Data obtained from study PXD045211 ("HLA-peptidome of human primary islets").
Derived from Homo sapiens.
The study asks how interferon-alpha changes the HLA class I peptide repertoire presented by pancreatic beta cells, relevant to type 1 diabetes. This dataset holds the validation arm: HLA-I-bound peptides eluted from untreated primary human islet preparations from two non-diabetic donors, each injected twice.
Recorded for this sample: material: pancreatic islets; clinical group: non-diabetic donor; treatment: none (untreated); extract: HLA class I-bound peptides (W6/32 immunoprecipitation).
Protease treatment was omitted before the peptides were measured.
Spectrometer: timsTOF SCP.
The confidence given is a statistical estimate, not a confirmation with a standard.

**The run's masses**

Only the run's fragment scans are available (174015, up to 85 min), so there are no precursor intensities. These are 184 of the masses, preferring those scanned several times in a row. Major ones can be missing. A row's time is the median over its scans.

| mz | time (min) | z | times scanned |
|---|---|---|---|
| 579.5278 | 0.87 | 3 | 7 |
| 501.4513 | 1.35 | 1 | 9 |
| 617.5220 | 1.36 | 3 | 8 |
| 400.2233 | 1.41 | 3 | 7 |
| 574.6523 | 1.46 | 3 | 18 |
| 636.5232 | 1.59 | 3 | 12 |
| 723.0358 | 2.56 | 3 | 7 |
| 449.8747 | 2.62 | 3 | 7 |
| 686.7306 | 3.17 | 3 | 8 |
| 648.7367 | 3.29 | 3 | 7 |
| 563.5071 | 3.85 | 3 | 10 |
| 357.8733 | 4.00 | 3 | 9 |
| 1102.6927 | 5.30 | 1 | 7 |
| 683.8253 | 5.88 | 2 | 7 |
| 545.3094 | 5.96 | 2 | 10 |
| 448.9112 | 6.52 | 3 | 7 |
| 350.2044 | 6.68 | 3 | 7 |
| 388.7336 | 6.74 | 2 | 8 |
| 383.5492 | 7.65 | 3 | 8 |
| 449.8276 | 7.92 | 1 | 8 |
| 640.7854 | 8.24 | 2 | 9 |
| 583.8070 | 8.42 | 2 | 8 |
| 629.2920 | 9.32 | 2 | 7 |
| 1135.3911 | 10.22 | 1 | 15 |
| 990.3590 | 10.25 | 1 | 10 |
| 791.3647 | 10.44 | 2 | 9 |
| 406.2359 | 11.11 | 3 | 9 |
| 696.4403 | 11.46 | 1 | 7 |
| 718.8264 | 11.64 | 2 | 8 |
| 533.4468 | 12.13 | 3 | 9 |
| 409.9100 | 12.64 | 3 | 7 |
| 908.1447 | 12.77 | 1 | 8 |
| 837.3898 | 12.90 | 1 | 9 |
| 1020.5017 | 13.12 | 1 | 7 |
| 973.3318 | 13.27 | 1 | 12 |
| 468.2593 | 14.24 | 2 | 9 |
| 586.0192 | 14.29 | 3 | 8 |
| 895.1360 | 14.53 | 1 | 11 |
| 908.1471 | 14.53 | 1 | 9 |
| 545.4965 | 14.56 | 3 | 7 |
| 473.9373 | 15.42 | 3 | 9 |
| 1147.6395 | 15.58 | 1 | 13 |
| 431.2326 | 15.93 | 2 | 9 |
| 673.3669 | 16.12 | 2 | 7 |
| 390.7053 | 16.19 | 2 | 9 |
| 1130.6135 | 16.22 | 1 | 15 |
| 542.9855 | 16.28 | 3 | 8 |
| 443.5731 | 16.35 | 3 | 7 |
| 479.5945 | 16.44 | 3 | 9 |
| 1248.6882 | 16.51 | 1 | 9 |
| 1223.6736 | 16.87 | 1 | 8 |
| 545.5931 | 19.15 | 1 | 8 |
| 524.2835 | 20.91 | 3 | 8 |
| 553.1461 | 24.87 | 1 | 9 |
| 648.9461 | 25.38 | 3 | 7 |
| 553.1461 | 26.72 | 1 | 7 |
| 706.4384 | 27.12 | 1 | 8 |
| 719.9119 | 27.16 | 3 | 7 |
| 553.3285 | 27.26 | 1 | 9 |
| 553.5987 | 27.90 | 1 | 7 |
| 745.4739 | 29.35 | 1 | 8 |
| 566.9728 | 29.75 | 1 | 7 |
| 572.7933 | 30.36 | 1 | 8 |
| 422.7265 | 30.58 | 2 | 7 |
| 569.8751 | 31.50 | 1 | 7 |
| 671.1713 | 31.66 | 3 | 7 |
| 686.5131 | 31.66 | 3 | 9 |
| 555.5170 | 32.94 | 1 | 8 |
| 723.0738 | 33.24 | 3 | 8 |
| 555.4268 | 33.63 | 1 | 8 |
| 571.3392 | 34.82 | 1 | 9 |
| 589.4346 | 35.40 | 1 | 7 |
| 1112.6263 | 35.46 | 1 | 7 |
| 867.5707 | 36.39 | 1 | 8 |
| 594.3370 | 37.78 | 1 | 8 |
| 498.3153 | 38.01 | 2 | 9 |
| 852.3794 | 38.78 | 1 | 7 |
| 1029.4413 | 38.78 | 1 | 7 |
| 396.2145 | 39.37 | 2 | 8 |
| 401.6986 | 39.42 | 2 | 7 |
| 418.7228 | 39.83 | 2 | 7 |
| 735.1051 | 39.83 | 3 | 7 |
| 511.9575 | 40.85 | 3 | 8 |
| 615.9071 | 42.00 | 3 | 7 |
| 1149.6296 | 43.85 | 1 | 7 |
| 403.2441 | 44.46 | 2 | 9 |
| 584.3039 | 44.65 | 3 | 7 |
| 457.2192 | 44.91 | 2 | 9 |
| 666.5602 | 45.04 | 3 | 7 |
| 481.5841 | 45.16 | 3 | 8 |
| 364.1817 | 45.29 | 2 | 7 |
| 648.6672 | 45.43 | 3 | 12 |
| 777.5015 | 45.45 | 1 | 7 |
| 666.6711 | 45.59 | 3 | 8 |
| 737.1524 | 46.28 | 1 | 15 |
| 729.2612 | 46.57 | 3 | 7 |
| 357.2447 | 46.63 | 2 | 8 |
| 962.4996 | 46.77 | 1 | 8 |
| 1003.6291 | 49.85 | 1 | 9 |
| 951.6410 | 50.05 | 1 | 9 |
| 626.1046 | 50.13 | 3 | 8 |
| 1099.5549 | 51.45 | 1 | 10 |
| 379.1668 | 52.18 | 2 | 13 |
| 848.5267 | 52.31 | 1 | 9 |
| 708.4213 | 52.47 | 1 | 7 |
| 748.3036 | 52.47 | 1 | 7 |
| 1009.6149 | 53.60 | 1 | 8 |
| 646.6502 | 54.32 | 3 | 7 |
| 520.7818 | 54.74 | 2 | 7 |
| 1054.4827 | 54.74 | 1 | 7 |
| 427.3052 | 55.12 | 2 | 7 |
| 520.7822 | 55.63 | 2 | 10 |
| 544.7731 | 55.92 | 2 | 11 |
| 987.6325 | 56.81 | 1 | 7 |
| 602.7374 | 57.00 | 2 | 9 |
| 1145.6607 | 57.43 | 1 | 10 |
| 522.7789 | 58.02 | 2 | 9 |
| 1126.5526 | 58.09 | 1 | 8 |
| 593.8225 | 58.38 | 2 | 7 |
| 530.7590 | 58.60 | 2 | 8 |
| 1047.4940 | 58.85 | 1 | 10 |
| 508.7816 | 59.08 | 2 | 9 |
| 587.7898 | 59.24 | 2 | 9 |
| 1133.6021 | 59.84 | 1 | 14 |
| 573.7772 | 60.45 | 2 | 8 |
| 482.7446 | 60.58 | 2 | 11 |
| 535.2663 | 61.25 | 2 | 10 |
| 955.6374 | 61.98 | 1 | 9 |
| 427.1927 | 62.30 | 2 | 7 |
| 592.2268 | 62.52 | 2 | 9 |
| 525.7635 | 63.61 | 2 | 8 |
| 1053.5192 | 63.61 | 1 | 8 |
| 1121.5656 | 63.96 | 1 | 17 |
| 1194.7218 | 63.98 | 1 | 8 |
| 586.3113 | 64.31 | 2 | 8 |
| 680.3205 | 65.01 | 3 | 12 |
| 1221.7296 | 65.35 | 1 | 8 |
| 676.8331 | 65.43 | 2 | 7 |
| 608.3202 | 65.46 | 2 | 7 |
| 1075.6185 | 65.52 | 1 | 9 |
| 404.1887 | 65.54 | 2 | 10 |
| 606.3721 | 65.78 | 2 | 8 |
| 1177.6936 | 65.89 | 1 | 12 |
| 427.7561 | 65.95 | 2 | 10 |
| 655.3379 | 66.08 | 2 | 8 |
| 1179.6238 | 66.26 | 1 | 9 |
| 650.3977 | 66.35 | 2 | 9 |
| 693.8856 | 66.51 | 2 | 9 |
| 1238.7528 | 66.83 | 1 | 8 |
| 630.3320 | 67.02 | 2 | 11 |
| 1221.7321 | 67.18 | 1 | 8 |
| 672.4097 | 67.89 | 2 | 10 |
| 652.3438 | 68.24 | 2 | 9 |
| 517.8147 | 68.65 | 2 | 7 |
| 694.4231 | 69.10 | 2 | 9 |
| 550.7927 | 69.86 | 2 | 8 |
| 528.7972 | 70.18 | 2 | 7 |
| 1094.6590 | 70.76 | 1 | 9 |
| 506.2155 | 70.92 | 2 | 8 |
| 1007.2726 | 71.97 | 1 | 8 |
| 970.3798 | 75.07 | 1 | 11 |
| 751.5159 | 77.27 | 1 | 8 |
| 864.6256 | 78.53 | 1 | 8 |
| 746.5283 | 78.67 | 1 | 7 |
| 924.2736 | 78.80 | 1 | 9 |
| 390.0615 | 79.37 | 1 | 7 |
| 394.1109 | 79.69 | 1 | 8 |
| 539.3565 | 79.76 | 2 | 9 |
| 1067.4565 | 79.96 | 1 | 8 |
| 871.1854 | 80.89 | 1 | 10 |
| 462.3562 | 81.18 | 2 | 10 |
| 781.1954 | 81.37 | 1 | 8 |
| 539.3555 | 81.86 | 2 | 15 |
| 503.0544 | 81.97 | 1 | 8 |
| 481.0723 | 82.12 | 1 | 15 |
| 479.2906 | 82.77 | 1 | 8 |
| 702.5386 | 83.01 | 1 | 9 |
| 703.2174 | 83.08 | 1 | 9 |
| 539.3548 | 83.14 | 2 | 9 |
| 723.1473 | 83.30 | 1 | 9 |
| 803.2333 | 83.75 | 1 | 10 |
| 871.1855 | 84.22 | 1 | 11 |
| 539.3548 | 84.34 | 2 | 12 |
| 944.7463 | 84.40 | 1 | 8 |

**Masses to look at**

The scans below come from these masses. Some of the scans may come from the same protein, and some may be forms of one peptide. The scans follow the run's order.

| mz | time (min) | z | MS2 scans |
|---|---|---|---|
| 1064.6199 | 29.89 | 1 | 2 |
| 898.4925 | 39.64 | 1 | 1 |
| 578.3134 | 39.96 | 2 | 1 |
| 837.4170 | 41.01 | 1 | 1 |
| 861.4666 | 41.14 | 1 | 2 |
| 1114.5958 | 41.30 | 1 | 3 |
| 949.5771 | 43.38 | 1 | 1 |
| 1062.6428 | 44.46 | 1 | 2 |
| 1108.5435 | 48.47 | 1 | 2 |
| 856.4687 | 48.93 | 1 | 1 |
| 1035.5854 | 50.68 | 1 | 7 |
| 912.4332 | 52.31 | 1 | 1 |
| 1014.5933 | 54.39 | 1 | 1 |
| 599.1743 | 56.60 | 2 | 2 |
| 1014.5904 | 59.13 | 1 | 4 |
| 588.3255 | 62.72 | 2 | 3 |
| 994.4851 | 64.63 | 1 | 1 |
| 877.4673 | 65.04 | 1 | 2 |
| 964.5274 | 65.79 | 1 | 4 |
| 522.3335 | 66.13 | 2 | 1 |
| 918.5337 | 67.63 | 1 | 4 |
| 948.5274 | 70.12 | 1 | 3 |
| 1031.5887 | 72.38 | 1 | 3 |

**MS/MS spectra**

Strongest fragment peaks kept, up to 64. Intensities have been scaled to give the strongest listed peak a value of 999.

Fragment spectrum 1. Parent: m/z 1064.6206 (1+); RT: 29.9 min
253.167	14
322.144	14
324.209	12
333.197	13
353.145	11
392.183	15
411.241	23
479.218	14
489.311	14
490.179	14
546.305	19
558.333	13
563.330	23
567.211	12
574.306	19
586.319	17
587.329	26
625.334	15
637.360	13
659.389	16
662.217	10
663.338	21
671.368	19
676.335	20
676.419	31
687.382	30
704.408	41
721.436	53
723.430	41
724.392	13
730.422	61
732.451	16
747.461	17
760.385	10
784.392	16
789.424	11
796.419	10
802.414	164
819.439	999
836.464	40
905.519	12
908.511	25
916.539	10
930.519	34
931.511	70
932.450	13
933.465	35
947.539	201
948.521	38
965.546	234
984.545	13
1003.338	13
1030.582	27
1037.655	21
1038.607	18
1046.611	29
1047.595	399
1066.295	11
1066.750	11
Best hit: RLASYLDKV (prob. 0.99)
Protein: Keratin, type I cytoskeletal 19 (KRT19, P08727) (or a close relative)
Fragment matches: ASY internal 322.144 | YLD internal 392.183 | b4-NH3 411.241 | SYLD internal 479.218 | b5-NH3 574.306 | y5 637.360 | a6 676.419 | b6-NH3 687.382 | b6 704.408 | y6 724.392 | b7-NH3 802.414 | b7 819.439 | y8 908.511 | b8-NH3 930.519 | b8 947.539 | parent-H2O 1046.611 | parent-NH3 1047.595

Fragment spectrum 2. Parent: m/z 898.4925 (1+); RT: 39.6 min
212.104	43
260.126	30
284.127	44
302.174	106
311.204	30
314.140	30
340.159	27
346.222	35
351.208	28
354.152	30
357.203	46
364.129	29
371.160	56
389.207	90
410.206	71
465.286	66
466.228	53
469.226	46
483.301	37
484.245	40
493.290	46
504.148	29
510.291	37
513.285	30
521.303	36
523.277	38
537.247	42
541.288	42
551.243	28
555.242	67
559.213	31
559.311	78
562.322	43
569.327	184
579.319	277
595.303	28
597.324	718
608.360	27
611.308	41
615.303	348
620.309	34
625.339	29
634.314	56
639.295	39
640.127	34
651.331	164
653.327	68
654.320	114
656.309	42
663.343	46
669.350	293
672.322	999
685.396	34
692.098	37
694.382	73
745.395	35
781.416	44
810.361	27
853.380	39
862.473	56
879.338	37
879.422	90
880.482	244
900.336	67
Best hit: LIGPESPSV (prob. 0.99)
Protein: Histone deacetylase 11 (HDAC11, Q96DB2)
Fragment matches: GPE internal 284.127 | y3 302.174 | PES internal 314.140 | GPES internal 371.160 | y4 389.207 | b5 510.291 | a6 569.327 | b6-H2O 579.319 | b6 597.324 | y6 615.303 | y7-H2O 654.320 | y7 672.322 | b7 694.382 | b8 781.416 | parent-H2O 880.482

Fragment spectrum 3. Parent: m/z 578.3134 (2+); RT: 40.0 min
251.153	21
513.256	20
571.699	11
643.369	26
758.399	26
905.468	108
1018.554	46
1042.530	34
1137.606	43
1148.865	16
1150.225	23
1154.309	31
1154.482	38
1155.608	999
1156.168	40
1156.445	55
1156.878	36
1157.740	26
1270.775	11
Best hit: HLFDFAHRL (prob. 0.99)
Protein: Galectin-4 (LGALS4, P56470)
Fragment matches: b2 251.153 | b4 513.256 | y5 643.369 | y6 758.399 | y7 905.468 | y8 1018.554 | parent 1155.608

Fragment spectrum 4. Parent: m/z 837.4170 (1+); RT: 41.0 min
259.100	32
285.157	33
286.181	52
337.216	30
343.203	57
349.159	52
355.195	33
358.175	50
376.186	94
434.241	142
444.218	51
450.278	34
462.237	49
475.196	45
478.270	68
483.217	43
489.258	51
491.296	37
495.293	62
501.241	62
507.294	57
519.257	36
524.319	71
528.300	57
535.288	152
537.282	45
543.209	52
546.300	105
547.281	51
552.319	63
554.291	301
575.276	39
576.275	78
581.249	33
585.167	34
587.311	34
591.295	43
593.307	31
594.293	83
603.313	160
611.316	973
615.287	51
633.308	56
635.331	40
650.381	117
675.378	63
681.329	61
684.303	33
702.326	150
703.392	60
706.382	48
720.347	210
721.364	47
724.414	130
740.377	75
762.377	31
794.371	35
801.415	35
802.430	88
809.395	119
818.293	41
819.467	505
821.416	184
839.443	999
Best hit: SFGGLGGGSV (prob. 0.99)
Protein: Keratin, type I cytoskeletal 19 (KRT19, P08727) (or a close relative)
Fragment matches: b4 349.159 | y5-H2O 358.175 | y5 376.186 | a5 434.241 | b5-H2O 444.218 | b5 462.237 | y6 489.258 | b6-H2O 501.241 | b6 519.257 | y7-H2O 528.300 | y7 546.300 | b7 576.275 | y8 603.313 | b8-H2O 615.287 | b8 633.308 | b9-H2O 702.326 | b9 720.347

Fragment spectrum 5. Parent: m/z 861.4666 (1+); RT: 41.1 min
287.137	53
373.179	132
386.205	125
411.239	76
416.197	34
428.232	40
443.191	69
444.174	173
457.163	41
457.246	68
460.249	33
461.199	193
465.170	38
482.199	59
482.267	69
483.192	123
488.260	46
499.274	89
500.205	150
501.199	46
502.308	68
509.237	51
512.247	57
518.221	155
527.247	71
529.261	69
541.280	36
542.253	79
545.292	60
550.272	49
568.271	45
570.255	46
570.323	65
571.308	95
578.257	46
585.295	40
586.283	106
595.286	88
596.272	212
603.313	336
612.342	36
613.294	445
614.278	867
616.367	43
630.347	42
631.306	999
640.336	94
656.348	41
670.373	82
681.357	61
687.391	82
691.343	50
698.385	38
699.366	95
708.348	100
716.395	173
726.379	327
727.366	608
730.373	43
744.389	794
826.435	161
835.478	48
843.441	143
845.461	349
Best hit: SSANTGLIV (prob. 0.95)
Protein: Ragulator complex protein LAMTOR3 (LAMTOR3, Q9UHA4)
Fragment matches: ANT internal 287.137 | NTGL internal 386.205 | b5-H2O 443.191 | b5-NH3 444.174 | b5 461.199 | b6-H2O 500.205 | b6-NH3 501.199 | b6 518.221 | a7 603.313 | b7-H2O 613.294 | b7-NH3 614.278 | y6 616.367 | b7 631.306 | y7-NH3 670.373 | a8 716.395 | b8-H2O 726.379 | b8-NH3 727.366 | b8 744.389

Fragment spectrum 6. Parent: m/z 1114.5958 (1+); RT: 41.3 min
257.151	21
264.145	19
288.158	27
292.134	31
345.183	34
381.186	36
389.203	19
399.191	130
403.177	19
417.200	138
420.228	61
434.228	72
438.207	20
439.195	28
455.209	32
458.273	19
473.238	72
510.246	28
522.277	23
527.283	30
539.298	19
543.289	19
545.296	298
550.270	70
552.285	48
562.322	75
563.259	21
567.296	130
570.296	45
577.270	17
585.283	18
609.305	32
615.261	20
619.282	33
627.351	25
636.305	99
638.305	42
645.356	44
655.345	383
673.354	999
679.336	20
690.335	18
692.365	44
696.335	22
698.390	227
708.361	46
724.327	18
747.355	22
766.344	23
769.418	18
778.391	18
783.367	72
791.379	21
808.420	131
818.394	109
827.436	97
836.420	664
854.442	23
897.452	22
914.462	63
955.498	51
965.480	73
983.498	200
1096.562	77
Best hit: SLSEKQYFL (prob. 0.99)
Protein: Up-regulator of cell proliferation (URGCP, Q8TCY9)
Fragment matches: b3 288.158 | QY internal 292.134 | SEK internal 345.183 | a4 389.203 | b4-H2O 399.191 | b4 417.200 | KQY internal 420.228 | QYF internal 439.195 | SEKQ internal 473.238 | b5-H2O 527.283 | b5 545.296 | y4-H2O 552.285 | KQYF internal 567.296 | y4 570.296 | a6 645.356 | b6-H2O 655.345 | b6 673.354 | y5 698.390 | a7 808.420 | y6 827.436 | b7 836.420 | y7 914.462 | a8 955.498 | b8-H2O 965.480 | b8 983.498 | parent-H2O 1096.562

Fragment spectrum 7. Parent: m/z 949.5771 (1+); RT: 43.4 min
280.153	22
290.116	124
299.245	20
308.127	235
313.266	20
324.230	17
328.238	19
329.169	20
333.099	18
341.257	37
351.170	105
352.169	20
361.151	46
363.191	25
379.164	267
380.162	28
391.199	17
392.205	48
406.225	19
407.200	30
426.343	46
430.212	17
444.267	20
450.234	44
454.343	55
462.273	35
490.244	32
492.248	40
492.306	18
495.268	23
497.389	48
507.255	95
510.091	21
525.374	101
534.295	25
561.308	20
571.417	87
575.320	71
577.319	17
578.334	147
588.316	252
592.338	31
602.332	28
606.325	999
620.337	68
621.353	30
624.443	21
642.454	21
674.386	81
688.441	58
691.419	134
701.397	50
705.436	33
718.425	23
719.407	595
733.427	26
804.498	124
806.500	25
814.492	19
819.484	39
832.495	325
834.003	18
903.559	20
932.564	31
Best hit: GSYAKVLLV (prob. 0.99)
Protein: Protein kinase C iota type (PRKCI, P41743) (or a close relative)
Fragment matches: b3 308.127 | KVL internal 341.257 | a4 351.170 | a4 isotope 352.169 | b4-H2O 361.151 | b4 379.164 | b4 isotope 380.162 | SYAK internal 450.234 | KVLL internal 454.343 | YAKV internal 462.273 | b5 507.255 | y5 571.417 | a6 578.334 | b6-H2O 588.316 | b6 606.325 | y6 642.454 | a7 691.419 | b7-H2O 701.397 | b7 719.407 | a8 804.498 | b8-H2O 814.492 | b8 832.495

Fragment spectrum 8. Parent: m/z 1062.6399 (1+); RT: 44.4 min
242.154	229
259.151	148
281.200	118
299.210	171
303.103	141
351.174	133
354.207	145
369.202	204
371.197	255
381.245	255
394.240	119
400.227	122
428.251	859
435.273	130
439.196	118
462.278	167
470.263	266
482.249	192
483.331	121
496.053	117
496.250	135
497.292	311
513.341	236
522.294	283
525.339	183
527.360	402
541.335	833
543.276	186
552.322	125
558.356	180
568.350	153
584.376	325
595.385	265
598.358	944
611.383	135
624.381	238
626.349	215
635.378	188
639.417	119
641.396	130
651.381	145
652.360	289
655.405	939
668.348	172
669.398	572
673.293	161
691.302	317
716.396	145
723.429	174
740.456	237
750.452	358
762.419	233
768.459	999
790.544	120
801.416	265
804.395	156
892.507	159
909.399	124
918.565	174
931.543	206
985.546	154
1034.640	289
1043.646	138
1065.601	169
Best hit: AVKELQVYI (prob. 0.99)
Protein: Vascular cell adhesion protein 1 (VCAM1, P19320)
Fragment matches: b3 299.210 | ELQ internal 371.197 | y3 394.240 | b4 428.251 | ELQV internal 470.263 | a5 513.341 | y4 522.294 | b5 541.335 | y5 635.378 | a6 641.396 | b6-H2O 651.381 | b6-NH3 652.360 | b6 669.398 | b7-H2O 750.452 | b7 768.459 | y7 892.507 | b8 931.543

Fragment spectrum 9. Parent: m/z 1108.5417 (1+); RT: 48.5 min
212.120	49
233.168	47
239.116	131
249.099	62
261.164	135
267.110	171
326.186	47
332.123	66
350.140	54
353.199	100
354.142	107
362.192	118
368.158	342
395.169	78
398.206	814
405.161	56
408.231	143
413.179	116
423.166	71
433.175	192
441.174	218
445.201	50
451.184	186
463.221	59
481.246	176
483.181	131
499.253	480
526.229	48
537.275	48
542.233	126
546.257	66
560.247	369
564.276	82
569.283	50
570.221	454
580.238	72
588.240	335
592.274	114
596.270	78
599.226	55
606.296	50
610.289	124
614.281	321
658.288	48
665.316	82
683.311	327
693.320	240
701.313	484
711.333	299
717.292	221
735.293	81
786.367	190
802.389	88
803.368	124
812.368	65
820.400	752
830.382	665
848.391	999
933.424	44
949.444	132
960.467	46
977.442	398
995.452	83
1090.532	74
Best hit: FIFSDTHEL (prob. 0.99)
Protein: Protein mono-ADP-ribosyltransferase PARP4 (PARP4, Q9UKK3)
Fragment matches: a2 233.168 | TH internal 239.116 | HE-H2O internal 249.099 | b2 261.164 | HE internal 267.110 | FSD-H2O internal 332.123 | FSD internal 350.140 | DTH internal 354.142 | THE internal 368.158 | y3 398.206 | b3 408.231 | SDTH internal 441.174 | FSDT internal 451.184 | IFSD internal 463.221 | y4-H2O 481.246 | DTHE internal 483.181 | y4 499.253 | b5-H2O 592.274 | y5-H2O 596.270 | b5 610.289 | y5 614.281 | y6-H2O 683.311 | b6-H2O 693.320 | y6 701.313 | b6 711.333 | a7 820.400 | b7-H2O 830.382 | b7 848.391 | a8 949.444 | b8 977.442 | parent-H2O 1090.532

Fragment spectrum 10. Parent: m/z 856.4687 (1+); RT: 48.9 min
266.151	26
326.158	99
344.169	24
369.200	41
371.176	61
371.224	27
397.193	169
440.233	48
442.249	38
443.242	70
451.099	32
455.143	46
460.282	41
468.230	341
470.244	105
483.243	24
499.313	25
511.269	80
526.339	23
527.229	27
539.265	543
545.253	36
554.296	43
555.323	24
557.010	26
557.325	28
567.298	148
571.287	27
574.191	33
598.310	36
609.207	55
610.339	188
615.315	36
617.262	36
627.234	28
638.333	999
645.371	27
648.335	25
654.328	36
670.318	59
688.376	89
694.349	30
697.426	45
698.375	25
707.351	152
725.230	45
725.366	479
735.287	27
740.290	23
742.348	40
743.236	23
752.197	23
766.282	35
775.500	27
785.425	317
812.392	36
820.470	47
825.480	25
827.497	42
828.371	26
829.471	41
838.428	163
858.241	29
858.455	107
Best hit: APPMAAVSL (prob. 0.99)
Protein: Up-regulator of cell proliferation (URGCP, Q8TCY9)
Fragment matches: b3 266.151 | PPM internal 326.158 | a4 369.200 | PMAA internal 371.176 | y4-H2O 371.224 | b4 397.193 | a5 440.233 | y5 460.282 | b5 468.230 | PMAAV internal 470.244 | a6 511.269 | b6 539.265 | PPMAAV internal 567.298 | a7 610.339 | b7 638.333 | y7 688.376 | b8-H2O 707.351 | b8 725.366 | y8 785.425

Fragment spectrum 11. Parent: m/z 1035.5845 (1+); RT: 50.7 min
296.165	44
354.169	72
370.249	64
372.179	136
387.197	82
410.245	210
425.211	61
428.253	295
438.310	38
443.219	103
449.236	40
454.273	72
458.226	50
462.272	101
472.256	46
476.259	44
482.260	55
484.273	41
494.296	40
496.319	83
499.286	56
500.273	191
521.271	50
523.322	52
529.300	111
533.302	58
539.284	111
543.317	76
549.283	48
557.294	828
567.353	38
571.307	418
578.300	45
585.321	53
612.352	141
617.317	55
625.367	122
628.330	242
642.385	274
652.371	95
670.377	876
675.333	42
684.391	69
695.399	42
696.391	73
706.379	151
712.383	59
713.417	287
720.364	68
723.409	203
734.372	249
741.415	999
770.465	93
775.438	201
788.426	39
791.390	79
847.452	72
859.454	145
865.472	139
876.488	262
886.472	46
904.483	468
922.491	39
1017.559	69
Best hit: GLKEELAYL (prob. 0.99)
Protein: Keratin, type I cytoskeletal 19 (KRT19, P08727) (or a close relative)
Fragment matches: EEL-H2O internal 354.169 | EEL internal 372.179 | b4-H2O 410.245 | b4 428.253 | EELA internal 443.219 | LKEE internal 500.273 | a5 529.300 | b5-H2O 539.284 | b5 557.294 | a6 642.385 | b6-H2O 652.371 | b6 670.377 | a7 713.417 | b7-H2O 723.409 | b7 741.415 | y7-H2O 847.452 | y7 865.472 | a8 876.488 | b8-H2O 886.472 | b8 904.483 | parent-H2O 1017.559

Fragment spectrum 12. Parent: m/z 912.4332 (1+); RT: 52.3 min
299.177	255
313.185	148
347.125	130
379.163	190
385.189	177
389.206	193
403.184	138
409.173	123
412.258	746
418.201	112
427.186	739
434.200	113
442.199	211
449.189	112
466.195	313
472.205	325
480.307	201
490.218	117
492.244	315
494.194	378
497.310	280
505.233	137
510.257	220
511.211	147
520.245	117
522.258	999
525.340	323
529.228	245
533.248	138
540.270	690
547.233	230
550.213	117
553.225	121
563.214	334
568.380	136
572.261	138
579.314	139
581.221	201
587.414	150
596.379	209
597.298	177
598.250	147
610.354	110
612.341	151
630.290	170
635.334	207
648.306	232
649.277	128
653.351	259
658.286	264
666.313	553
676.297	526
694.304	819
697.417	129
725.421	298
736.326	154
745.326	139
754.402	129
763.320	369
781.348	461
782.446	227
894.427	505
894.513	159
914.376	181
Best hit: SLDSSGFSL (prob. 0.99)
Protein: Protein mono-ADP-ribosyltransferase PARP4 (PARP4, Q9UKK3)
Fragment matches: DSSG internal 347.125 | SSGF internal 379.163 | b4 403.184 | b5-H2O 472.205 | b5 490.218 | y5-H2O 492.244 | y5 510.257 | b6-H2O 529.228 | b6 547.233 | y6 597.298 | a7 666.313 | b7-H2O 676.297 | b7 694.304 | b8-H2O 763.320 | b8 781.348 | parent-H2O 894.427

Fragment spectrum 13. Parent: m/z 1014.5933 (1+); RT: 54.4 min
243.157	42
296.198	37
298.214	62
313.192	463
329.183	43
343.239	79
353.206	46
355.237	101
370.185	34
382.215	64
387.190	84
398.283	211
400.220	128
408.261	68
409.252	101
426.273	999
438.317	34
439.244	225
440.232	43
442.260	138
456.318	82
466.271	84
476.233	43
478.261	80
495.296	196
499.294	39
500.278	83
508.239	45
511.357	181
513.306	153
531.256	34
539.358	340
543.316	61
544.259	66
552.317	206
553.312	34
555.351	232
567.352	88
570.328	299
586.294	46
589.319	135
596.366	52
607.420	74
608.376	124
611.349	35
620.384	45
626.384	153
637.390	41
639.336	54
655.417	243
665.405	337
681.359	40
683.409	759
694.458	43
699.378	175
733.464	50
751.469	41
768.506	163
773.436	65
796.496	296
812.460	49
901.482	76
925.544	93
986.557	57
Best hit: IQALISGIEA (prob. 0.99)
Protein: Keratin, type I cytoskeletal 19 (KRT19, P08727) (or a close relative)
Fragment matches: ALI internal 298.214 | b3 313.192 | SGIE internal 387.190 | a4 398.283 | b4 426.273 | y5 476.233 | a5 511.357 | b5 539.358 | y6 589.319 | b6-H2O 608.376 | b6 626.384 | a7 655.417 | b7-H2O 665.405 | b7 683.409 | a8 768.506 | y8 773.436 | b8 796.496 | y9 901.482 | b9 925.544

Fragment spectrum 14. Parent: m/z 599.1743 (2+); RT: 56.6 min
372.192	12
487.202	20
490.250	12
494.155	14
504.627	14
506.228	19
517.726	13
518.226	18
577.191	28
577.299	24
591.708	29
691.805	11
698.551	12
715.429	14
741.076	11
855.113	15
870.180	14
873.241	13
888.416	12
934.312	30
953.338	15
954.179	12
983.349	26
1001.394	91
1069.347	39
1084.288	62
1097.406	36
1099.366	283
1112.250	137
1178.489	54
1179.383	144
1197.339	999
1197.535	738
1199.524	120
Best hit: unknown

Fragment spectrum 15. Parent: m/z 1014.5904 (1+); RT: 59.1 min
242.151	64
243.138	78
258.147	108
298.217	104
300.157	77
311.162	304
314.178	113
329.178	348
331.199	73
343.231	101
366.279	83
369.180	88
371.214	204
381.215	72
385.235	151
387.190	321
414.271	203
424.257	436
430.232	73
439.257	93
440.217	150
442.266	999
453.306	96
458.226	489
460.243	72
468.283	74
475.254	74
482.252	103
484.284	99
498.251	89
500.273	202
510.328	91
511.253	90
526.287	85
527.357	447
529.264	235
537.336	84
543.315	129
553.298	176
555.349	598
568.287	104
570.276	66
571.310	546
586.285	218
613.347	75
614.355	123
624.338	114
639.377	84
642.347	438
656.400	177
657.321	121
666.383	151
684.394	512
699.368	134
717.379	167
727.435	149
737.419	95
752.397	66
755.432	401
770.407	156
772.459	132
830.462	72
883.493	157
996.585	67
Best hit: ALISGIEAQL (prob. 0.99)
Protein: Keratin, type I cytoskeletal 19 (KRT19, P08727) (or a close relative)
Fragment matches: y2-H2O 242.151 | ISG internal 258.147 | b3 298.217 | GIE internal 300.157 | y3 331.199 | SGIE internal 387.190 | a5 414.271 | b5-H2O 424.257 | b5 442.266 | y4 460.243 | a6 527.357 | b6-H2O 537.336 | b6 555.349 | a7 656.400 | b7-H2O 666.383 | b7 684.394 | y7-H2O 699.368 | y7 717.379 | a8 727.435 | b8-H2O 737.419 | b8 755.432 | y8 830.462 | b9 883.493 | parent-H2O 996.585

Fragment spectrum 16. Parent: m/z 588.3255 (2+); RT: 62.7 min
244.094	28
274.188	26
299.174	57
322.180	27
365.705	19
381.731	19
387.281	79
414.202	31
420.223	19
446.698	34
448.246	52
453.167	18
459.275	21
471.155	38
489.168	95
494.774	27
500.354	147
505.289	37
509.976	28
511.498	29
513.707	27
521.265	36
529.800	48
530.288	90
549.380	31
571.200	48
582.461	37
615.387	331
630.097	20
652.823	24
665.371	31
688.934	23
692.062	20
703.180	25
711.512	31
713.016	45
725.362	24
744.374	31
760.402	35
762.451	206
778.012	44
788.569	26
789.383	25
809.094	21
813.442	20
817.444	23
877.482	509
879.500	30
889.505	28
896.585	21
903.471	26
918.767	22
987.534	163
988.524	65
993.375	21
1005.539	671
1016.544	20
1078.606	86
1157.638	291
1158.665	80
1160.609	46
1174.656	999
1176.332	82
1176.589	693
Best hit: GLQDFDLLRV (prob. 0.50); or GLQDFDLIRV (prob. 0.50)
The sequence fits with Ile and with Leu.
Protein: Protein kinase C iota type (PRKCI, P41743) (or a close relative)
Fragment matches (top candidate): QD internal 244.094 | y2 274.188 | b3 299.174 | y6++ 381.731 | y3 387.281 | b4 414.202 | y4 500.354 | b9-NH3++ 521.265 | y5 615.387 | y6 762.451 | b7 789.383 | y7 877.482 | y8-H2O 987.534 | y8-NH3 988.524 | y8 1005.539

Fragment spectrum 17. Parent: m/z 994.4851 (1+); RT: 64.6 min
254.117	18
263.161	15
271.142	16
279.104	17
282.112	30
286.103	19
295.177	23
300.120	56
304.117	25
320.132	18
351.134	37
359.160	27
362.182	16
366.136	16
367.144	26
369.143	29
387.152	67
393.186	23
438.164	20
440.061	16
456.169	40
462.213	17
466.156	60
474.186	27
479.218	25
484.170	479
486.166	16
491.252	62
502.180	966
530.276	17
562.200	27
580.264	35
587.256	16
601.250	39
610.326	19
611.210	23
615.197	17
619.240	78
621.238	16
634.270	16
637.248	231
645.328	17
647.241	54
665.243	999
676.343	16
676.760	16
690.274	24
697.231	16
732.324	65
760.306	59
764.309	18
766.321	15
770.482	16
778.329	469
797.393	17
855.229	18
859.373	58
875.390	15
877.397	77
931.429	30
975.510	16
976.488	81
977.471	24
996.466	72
Best hit: (pyro)-QSTSDYLVV (prob. 0.99)
Protein: Ubiquitin thioesterase OTUB1 (OTUB1, Q96FW1)
Fragment matches: TSD-H2O internal 286.103 | b3 300.120 | TSD internal 304.117 | a4 359.160 | SDY internal 366.136 | b4-H2O 369.143 | b4 387.152 | a5 474.186 | SDYL internal 479.218 | b5-H2O 484.170 | DYLV internal 491.252 | b5 502.180 | a6 637.248 | b6 665.243 | b7 778.329 | b8 877.397

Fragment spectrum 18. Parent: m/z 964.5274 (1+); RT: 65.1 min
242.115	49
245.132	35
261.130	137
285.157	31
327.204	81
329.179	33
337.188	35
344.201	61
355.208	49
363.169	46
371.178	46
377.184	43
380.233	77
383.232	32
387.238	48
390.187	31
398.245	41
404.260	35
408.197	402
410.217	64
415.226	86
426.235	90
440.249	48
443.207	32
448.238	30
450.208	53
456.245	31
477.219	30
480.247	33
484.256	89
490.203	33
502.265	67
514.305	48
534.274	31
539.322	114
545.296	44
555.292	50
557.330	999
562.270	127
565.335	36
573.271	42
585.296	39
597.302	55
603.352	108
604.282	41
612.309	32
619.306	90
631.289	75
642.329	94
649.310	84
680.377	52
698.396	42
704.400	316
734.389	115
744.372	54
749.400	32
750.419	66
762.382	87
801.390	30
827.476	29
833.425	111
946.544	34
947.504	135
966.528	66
Best hit: M(ox)LFPGSIAL (prob. 0.99)
Protein: Microtubule-associated protein RP/EB family member 1 (MAPRE1, Q15691)
Fragment matches: PGS internal 242.115 | FP internal 245.132 | b2 261.130 | GSIA internal 329.179 | b3-CH4SO 344.201 | b3 408.197 | PGSIA internal 426.235 | a5 534.274 | y6-H2O 539.322 | y6 557.330 | b5 562.270 | b6-CH4SO 585.296 | b6-H2O 631.289 | b6 649.310 | b7-CH4SO 698.396 | y7 704.400 | a7 734.389 | b7-H2O 744.372 | b7 762.382 | b8 833.425 | parent-NH3 947.504

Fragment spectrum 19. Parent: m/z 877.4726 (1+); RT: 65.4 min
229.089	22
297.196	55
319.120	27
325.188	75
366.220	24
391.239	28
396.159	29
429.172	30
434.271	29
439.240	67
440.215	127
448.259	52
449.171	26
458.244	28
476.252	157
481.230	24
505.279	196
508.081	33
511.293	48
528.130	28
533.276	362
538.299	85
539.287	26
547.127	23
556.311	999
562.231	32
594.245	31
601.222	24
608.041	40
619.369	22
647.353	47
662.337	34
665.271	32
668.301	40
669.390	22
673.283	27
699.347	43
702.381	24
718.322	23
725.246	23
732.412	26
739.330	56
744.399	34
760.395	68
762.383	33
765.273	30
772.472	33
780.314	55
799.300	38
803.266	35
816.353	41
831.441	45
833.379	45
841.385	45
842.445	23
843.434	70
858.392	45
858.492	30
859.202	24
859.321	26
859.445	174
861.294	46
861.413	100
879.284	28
Best hit: (pyro)-QPIPGGLNV (prob. 0.90)
Protein: Galectin-4 (LGALS4, P56470)
Fragment matches: IPGG internal 325.188 | a5 448.259 | b5-H2O 458.244 | b5 476.252 | a6 505.279 | b6 533.276 | y6-NH3 539.287 | y6 556.311 | y7 669.390 | a8 732.412 | b8 760.395

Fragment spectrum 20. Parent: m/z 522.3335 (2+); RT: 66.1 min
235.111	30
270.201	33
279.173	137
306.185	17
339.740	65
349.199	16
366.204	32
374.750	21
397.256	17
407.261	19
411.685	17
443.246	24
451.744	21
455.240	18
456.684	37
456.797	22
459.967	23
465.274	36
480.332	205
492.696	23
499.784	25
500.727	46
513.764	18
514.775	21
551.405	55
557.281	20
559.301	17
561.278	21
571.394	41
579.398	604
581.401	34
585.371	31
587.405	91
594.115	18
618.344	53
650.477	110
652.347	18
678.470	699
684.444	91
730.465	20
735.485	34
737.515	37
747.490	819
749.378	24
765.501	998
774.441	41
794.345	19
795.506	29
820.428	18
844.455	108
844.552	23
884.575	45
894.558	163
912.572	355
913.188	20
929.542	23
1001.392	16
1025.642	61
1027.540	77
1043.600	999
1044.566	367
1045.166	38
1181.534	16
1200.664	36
Best hit: RLPLVVSFI (prob. 0.99)
Protein: Ragulator complex protein LAMTOR3 (LAMTOR3, Q9UHA4)
Fragment matches: SF internal 235.111 | y2 279.173 | b6++ 339.740 | y3 366.204 | b8++ 456.797 | y4 465.274 | b4 480.332 | a5 551.405 | b5 579.398 | a6 650.477 | b6 678.470 | a7 737.515 | b7-H2O 747.490 | b7 765.501 | a8 884.575 | b8-H2O 894.558 | b8 912.572

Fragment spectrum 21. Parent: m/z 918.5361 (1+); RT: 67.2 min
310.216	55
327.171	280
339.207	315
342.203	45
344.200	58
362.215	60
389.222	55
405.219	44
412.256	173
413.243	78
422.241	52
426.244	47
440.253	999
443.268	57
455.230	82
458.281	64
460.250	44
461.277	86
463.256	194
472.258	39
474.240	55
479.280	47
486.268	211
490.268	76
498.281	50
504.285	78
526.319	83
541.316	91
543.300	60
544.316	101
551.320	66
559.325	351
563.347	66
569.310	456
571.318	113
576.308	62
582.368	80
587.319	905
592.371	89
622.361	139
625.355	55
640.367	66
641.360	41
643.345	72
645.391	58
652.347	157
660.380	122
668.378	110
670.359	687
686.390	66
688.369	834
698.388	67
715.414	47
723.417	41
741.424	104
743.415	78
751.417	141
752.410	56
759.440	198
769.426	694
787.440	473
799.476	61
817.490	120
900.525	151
Best hit: TPQLFTVL (prob. 0.95)
Protein: Splicing factor 3B subunit 2 (SF3B2, Q13435)
Fragment matches: b3 327.171 | PQL internal 339.207 | LFT-H2O internal 344.200 | LFT internal 362.215 | QLF internal 389.222 | a4 412.256 | b4-H2O 422.241 | b4 440.253 | y4-H2O 461.277 | y4 479.280 | PQLF internal 486.268 | QLFT internal 490.268 | a5 559.325 | b5-H2O 569.310 | b5 587.319 | y5 592.371 | a6 660.380 | b6-H2O 670.359 | PQLFTV internal 686.390 | b6 688.369 | a7 759.440 | b7-H2O 769.426 | b7 787.440 | y7-H2O 799.476 | y7 817.490 | parent-H2O 900.525

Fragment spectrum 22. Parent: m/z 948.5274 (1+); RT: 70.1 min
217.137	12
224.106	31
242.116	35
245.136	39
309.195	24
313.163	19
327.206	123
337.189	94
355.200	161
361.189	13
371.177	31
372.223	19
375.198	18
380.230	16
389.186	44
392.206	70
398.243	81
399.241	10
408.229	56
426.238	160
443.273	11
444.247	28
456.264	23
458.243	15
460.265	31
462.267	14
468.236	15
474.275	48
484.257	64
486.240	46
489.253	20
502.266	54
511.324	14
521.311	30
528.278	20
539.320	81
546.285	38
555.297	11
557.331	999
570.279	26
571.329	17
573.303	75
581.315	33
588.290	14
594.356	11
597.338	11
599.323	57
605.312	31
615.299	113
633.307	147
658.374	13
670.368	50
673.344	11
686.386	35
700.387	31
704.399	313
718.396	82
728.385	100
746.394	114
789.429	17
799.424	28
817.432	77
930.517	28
Against scan 18, this peptide measures about 16.00 Da lighter. The peaks in common include scan 18's y6 and y7. Moved by the same mass: that scan's b2 to 245.136, b3 to 392.206, b6 to 633.307, b7 to 746.394, b8 to 817.432.
Best hit: MLFPGSIAL (prob. 0.99)
Protein: Microtubule-associated protein RP/EB family member 1 (MAPRE1, Q15691)
Fragment matches: a2 217.137 | PGS-H2O internal 224.106 | PGS internal 242.116 | b2 245.136 | PGSI internal 355.200 | FPGS internal 389.186 | b3 392.206 | PGSIA internal 426.238 | b4 489.253 | b5-H2O 528.278 | y6-H2O 539.320 | b5 546.285 | y6 557.331 | a6 605.312 | b6-H2O 615.299 | b6 633.307 | y7-H2O 686.386 | y7 704.399 | a7 718.396 | b7-H2O 728.385 | b7 746.394 | a8 789.429 | b8-H2O 799.424 | b8 817.432 | parent-H2O 930.517

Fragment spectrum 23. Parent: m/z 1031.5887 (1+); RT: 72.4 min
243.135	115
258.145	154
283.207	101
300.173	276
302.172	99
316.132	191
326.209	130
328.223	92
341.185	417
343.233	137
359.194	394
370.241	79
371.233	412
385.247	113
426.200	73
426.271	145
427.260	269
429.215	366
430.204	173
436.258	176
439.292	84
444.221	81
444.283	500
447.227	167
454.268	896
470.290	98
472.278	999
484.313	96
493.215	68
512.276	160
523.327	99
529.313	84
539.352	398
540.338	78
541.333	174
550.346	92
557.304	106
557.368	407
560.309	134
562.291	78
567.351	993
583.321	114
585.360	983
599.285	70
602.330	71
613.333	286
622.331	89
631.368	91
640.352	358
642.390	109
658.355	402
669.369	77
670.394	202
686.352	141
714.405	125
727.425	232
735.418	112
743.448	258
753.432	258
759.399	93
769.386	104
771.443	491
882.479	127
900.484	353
Best hit: TLSGLLWEL (prob. 0.99)
Protein: Argininosuccinate lyase (ASL, P04424)
Fragment matches: y2-H2O 243.135 | LSG internal 258.145 | LW internal 300.173 | b3 302.172 | WE internal 316.132 | b4-H2O 341.185 | b4 359.194 | LSGL internal 371.233 | y3-H2O 429.215 | a5 444.283 | y3 447.227 | b5-H2O 454.268 | b5 472.278 | a6 557.368 | y4 560.309 | b6-H2O 567.351 | b6 585.360 | a7 743.448 | b7-H2O 753.432 | b7 771.443 | b8-H2O 882.479 | b8 900.484

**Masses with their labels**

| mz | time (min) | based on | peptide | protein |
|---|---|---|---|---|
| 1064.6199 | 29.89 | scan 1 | RLASYLDKV | KRT19 (or a close relative) |
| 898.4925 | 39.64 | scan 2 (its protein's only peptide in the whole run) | LIGPESPSV | HDAC11 (rests on one peptide) |
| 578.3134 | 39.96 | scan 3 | HLFDFAHRL | LGALS4 |
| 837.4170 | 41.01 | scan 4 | SFGGLGGGSV | KRT19 (or a close relative) |
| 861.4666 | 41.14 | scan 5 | SSANTGLIV | LAMTOR3 |
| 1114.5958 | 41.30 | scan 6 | SLSEKQYFL | URGCP |
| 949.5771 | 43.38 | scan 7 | GSYAKVLLV | PRKCI (or a close relative) |
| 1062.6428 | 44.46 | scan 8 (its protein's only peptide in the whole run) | AVKELQVYI | VCAM1 (rests on one peptide) |
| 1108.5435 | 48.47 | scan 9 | FIFSDTHEL | PARP4 |
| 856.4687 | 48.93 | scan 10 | APPMAAVSL | URGCP |
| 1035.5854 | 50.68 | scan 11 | GLKEELAYL | KRT19 (or a close relative) |
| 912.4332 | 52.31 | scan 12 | SLDSSGFSL | PARP4 |
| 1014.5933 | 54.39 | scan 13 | IQALISGIEA | KRT19 (or a close relative) |
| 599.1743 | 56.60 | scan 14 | unknown | - |
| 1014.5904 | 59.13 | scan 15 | ALISGIEAQL | KRT19 (or a close relative) |
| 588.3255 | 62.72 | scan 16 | GLQDFDLLRV (I or L uncertain) | PRKCI (or a close relative) |
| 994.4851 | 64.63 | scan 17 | (pyro)-QSTSDYLVV | OTUB1 |
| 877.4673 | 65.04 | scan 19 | (pyro)-QPIPGGLNV | LGALS4 |
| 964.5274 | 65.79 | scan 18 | M(ox)LFPGSIAL | MAPRE1 |
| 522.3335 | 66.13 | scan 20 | RLPLVVSFI | LAMTOR3 |
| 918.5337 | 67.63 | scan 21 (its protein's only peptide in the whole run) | TPQLFTVL | SF3B2 (rests on one peptide) |
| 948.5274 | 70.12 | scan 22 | MLFPGSIAL | MAPRE1 |
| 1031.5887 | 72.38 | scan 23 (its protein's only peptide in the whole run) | TLSGLLWEL | ASL (rests on one peptide) |

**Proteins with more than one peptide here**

- Scans 1, 4, 11, 13 and 15: 5 peptides of Keratin, type I cytoskeletal 19 (KRT19, P08727). These scans cover residues 14-23, 90-98, 206-214 and 338-349 of its 400 residues. 2 of the peptides could also come from a close relative.
- Scans 3 and 19: 2 peptides of Galectin-4 (LGALS4, P56470). These scans cover residues 21-29 and 293-301 of its 323 residues.
- Scans 5 and 20: 2 peptides of Ragulator complex protein LAMTOR3 (LAMTOR3, Q9UHA4). These scans cover residues 85-93 and 96-104 of its 124 residues.
- Scans 6 and 10: 2 peptides of Up-regulator of cell proliferation (URGCP, Q8TCY9). These scans cover residues 559-567 and 885-893 of its 931 residues.
- Scans 7 and 16: 2 peptides of Protein kinase C iota type (PRKCI, P41743). These scans cover residues 250-259 and 263-271 of its 596 residues. Each could also come from a close relative.
- Scans 9 and 12: 2 peptides of Protein mono-ADP-ribosyltransferase PARP4 (PARP4, Q9UKK3). These scans cover residues 797-805 and 823-831 of its 1724 residues.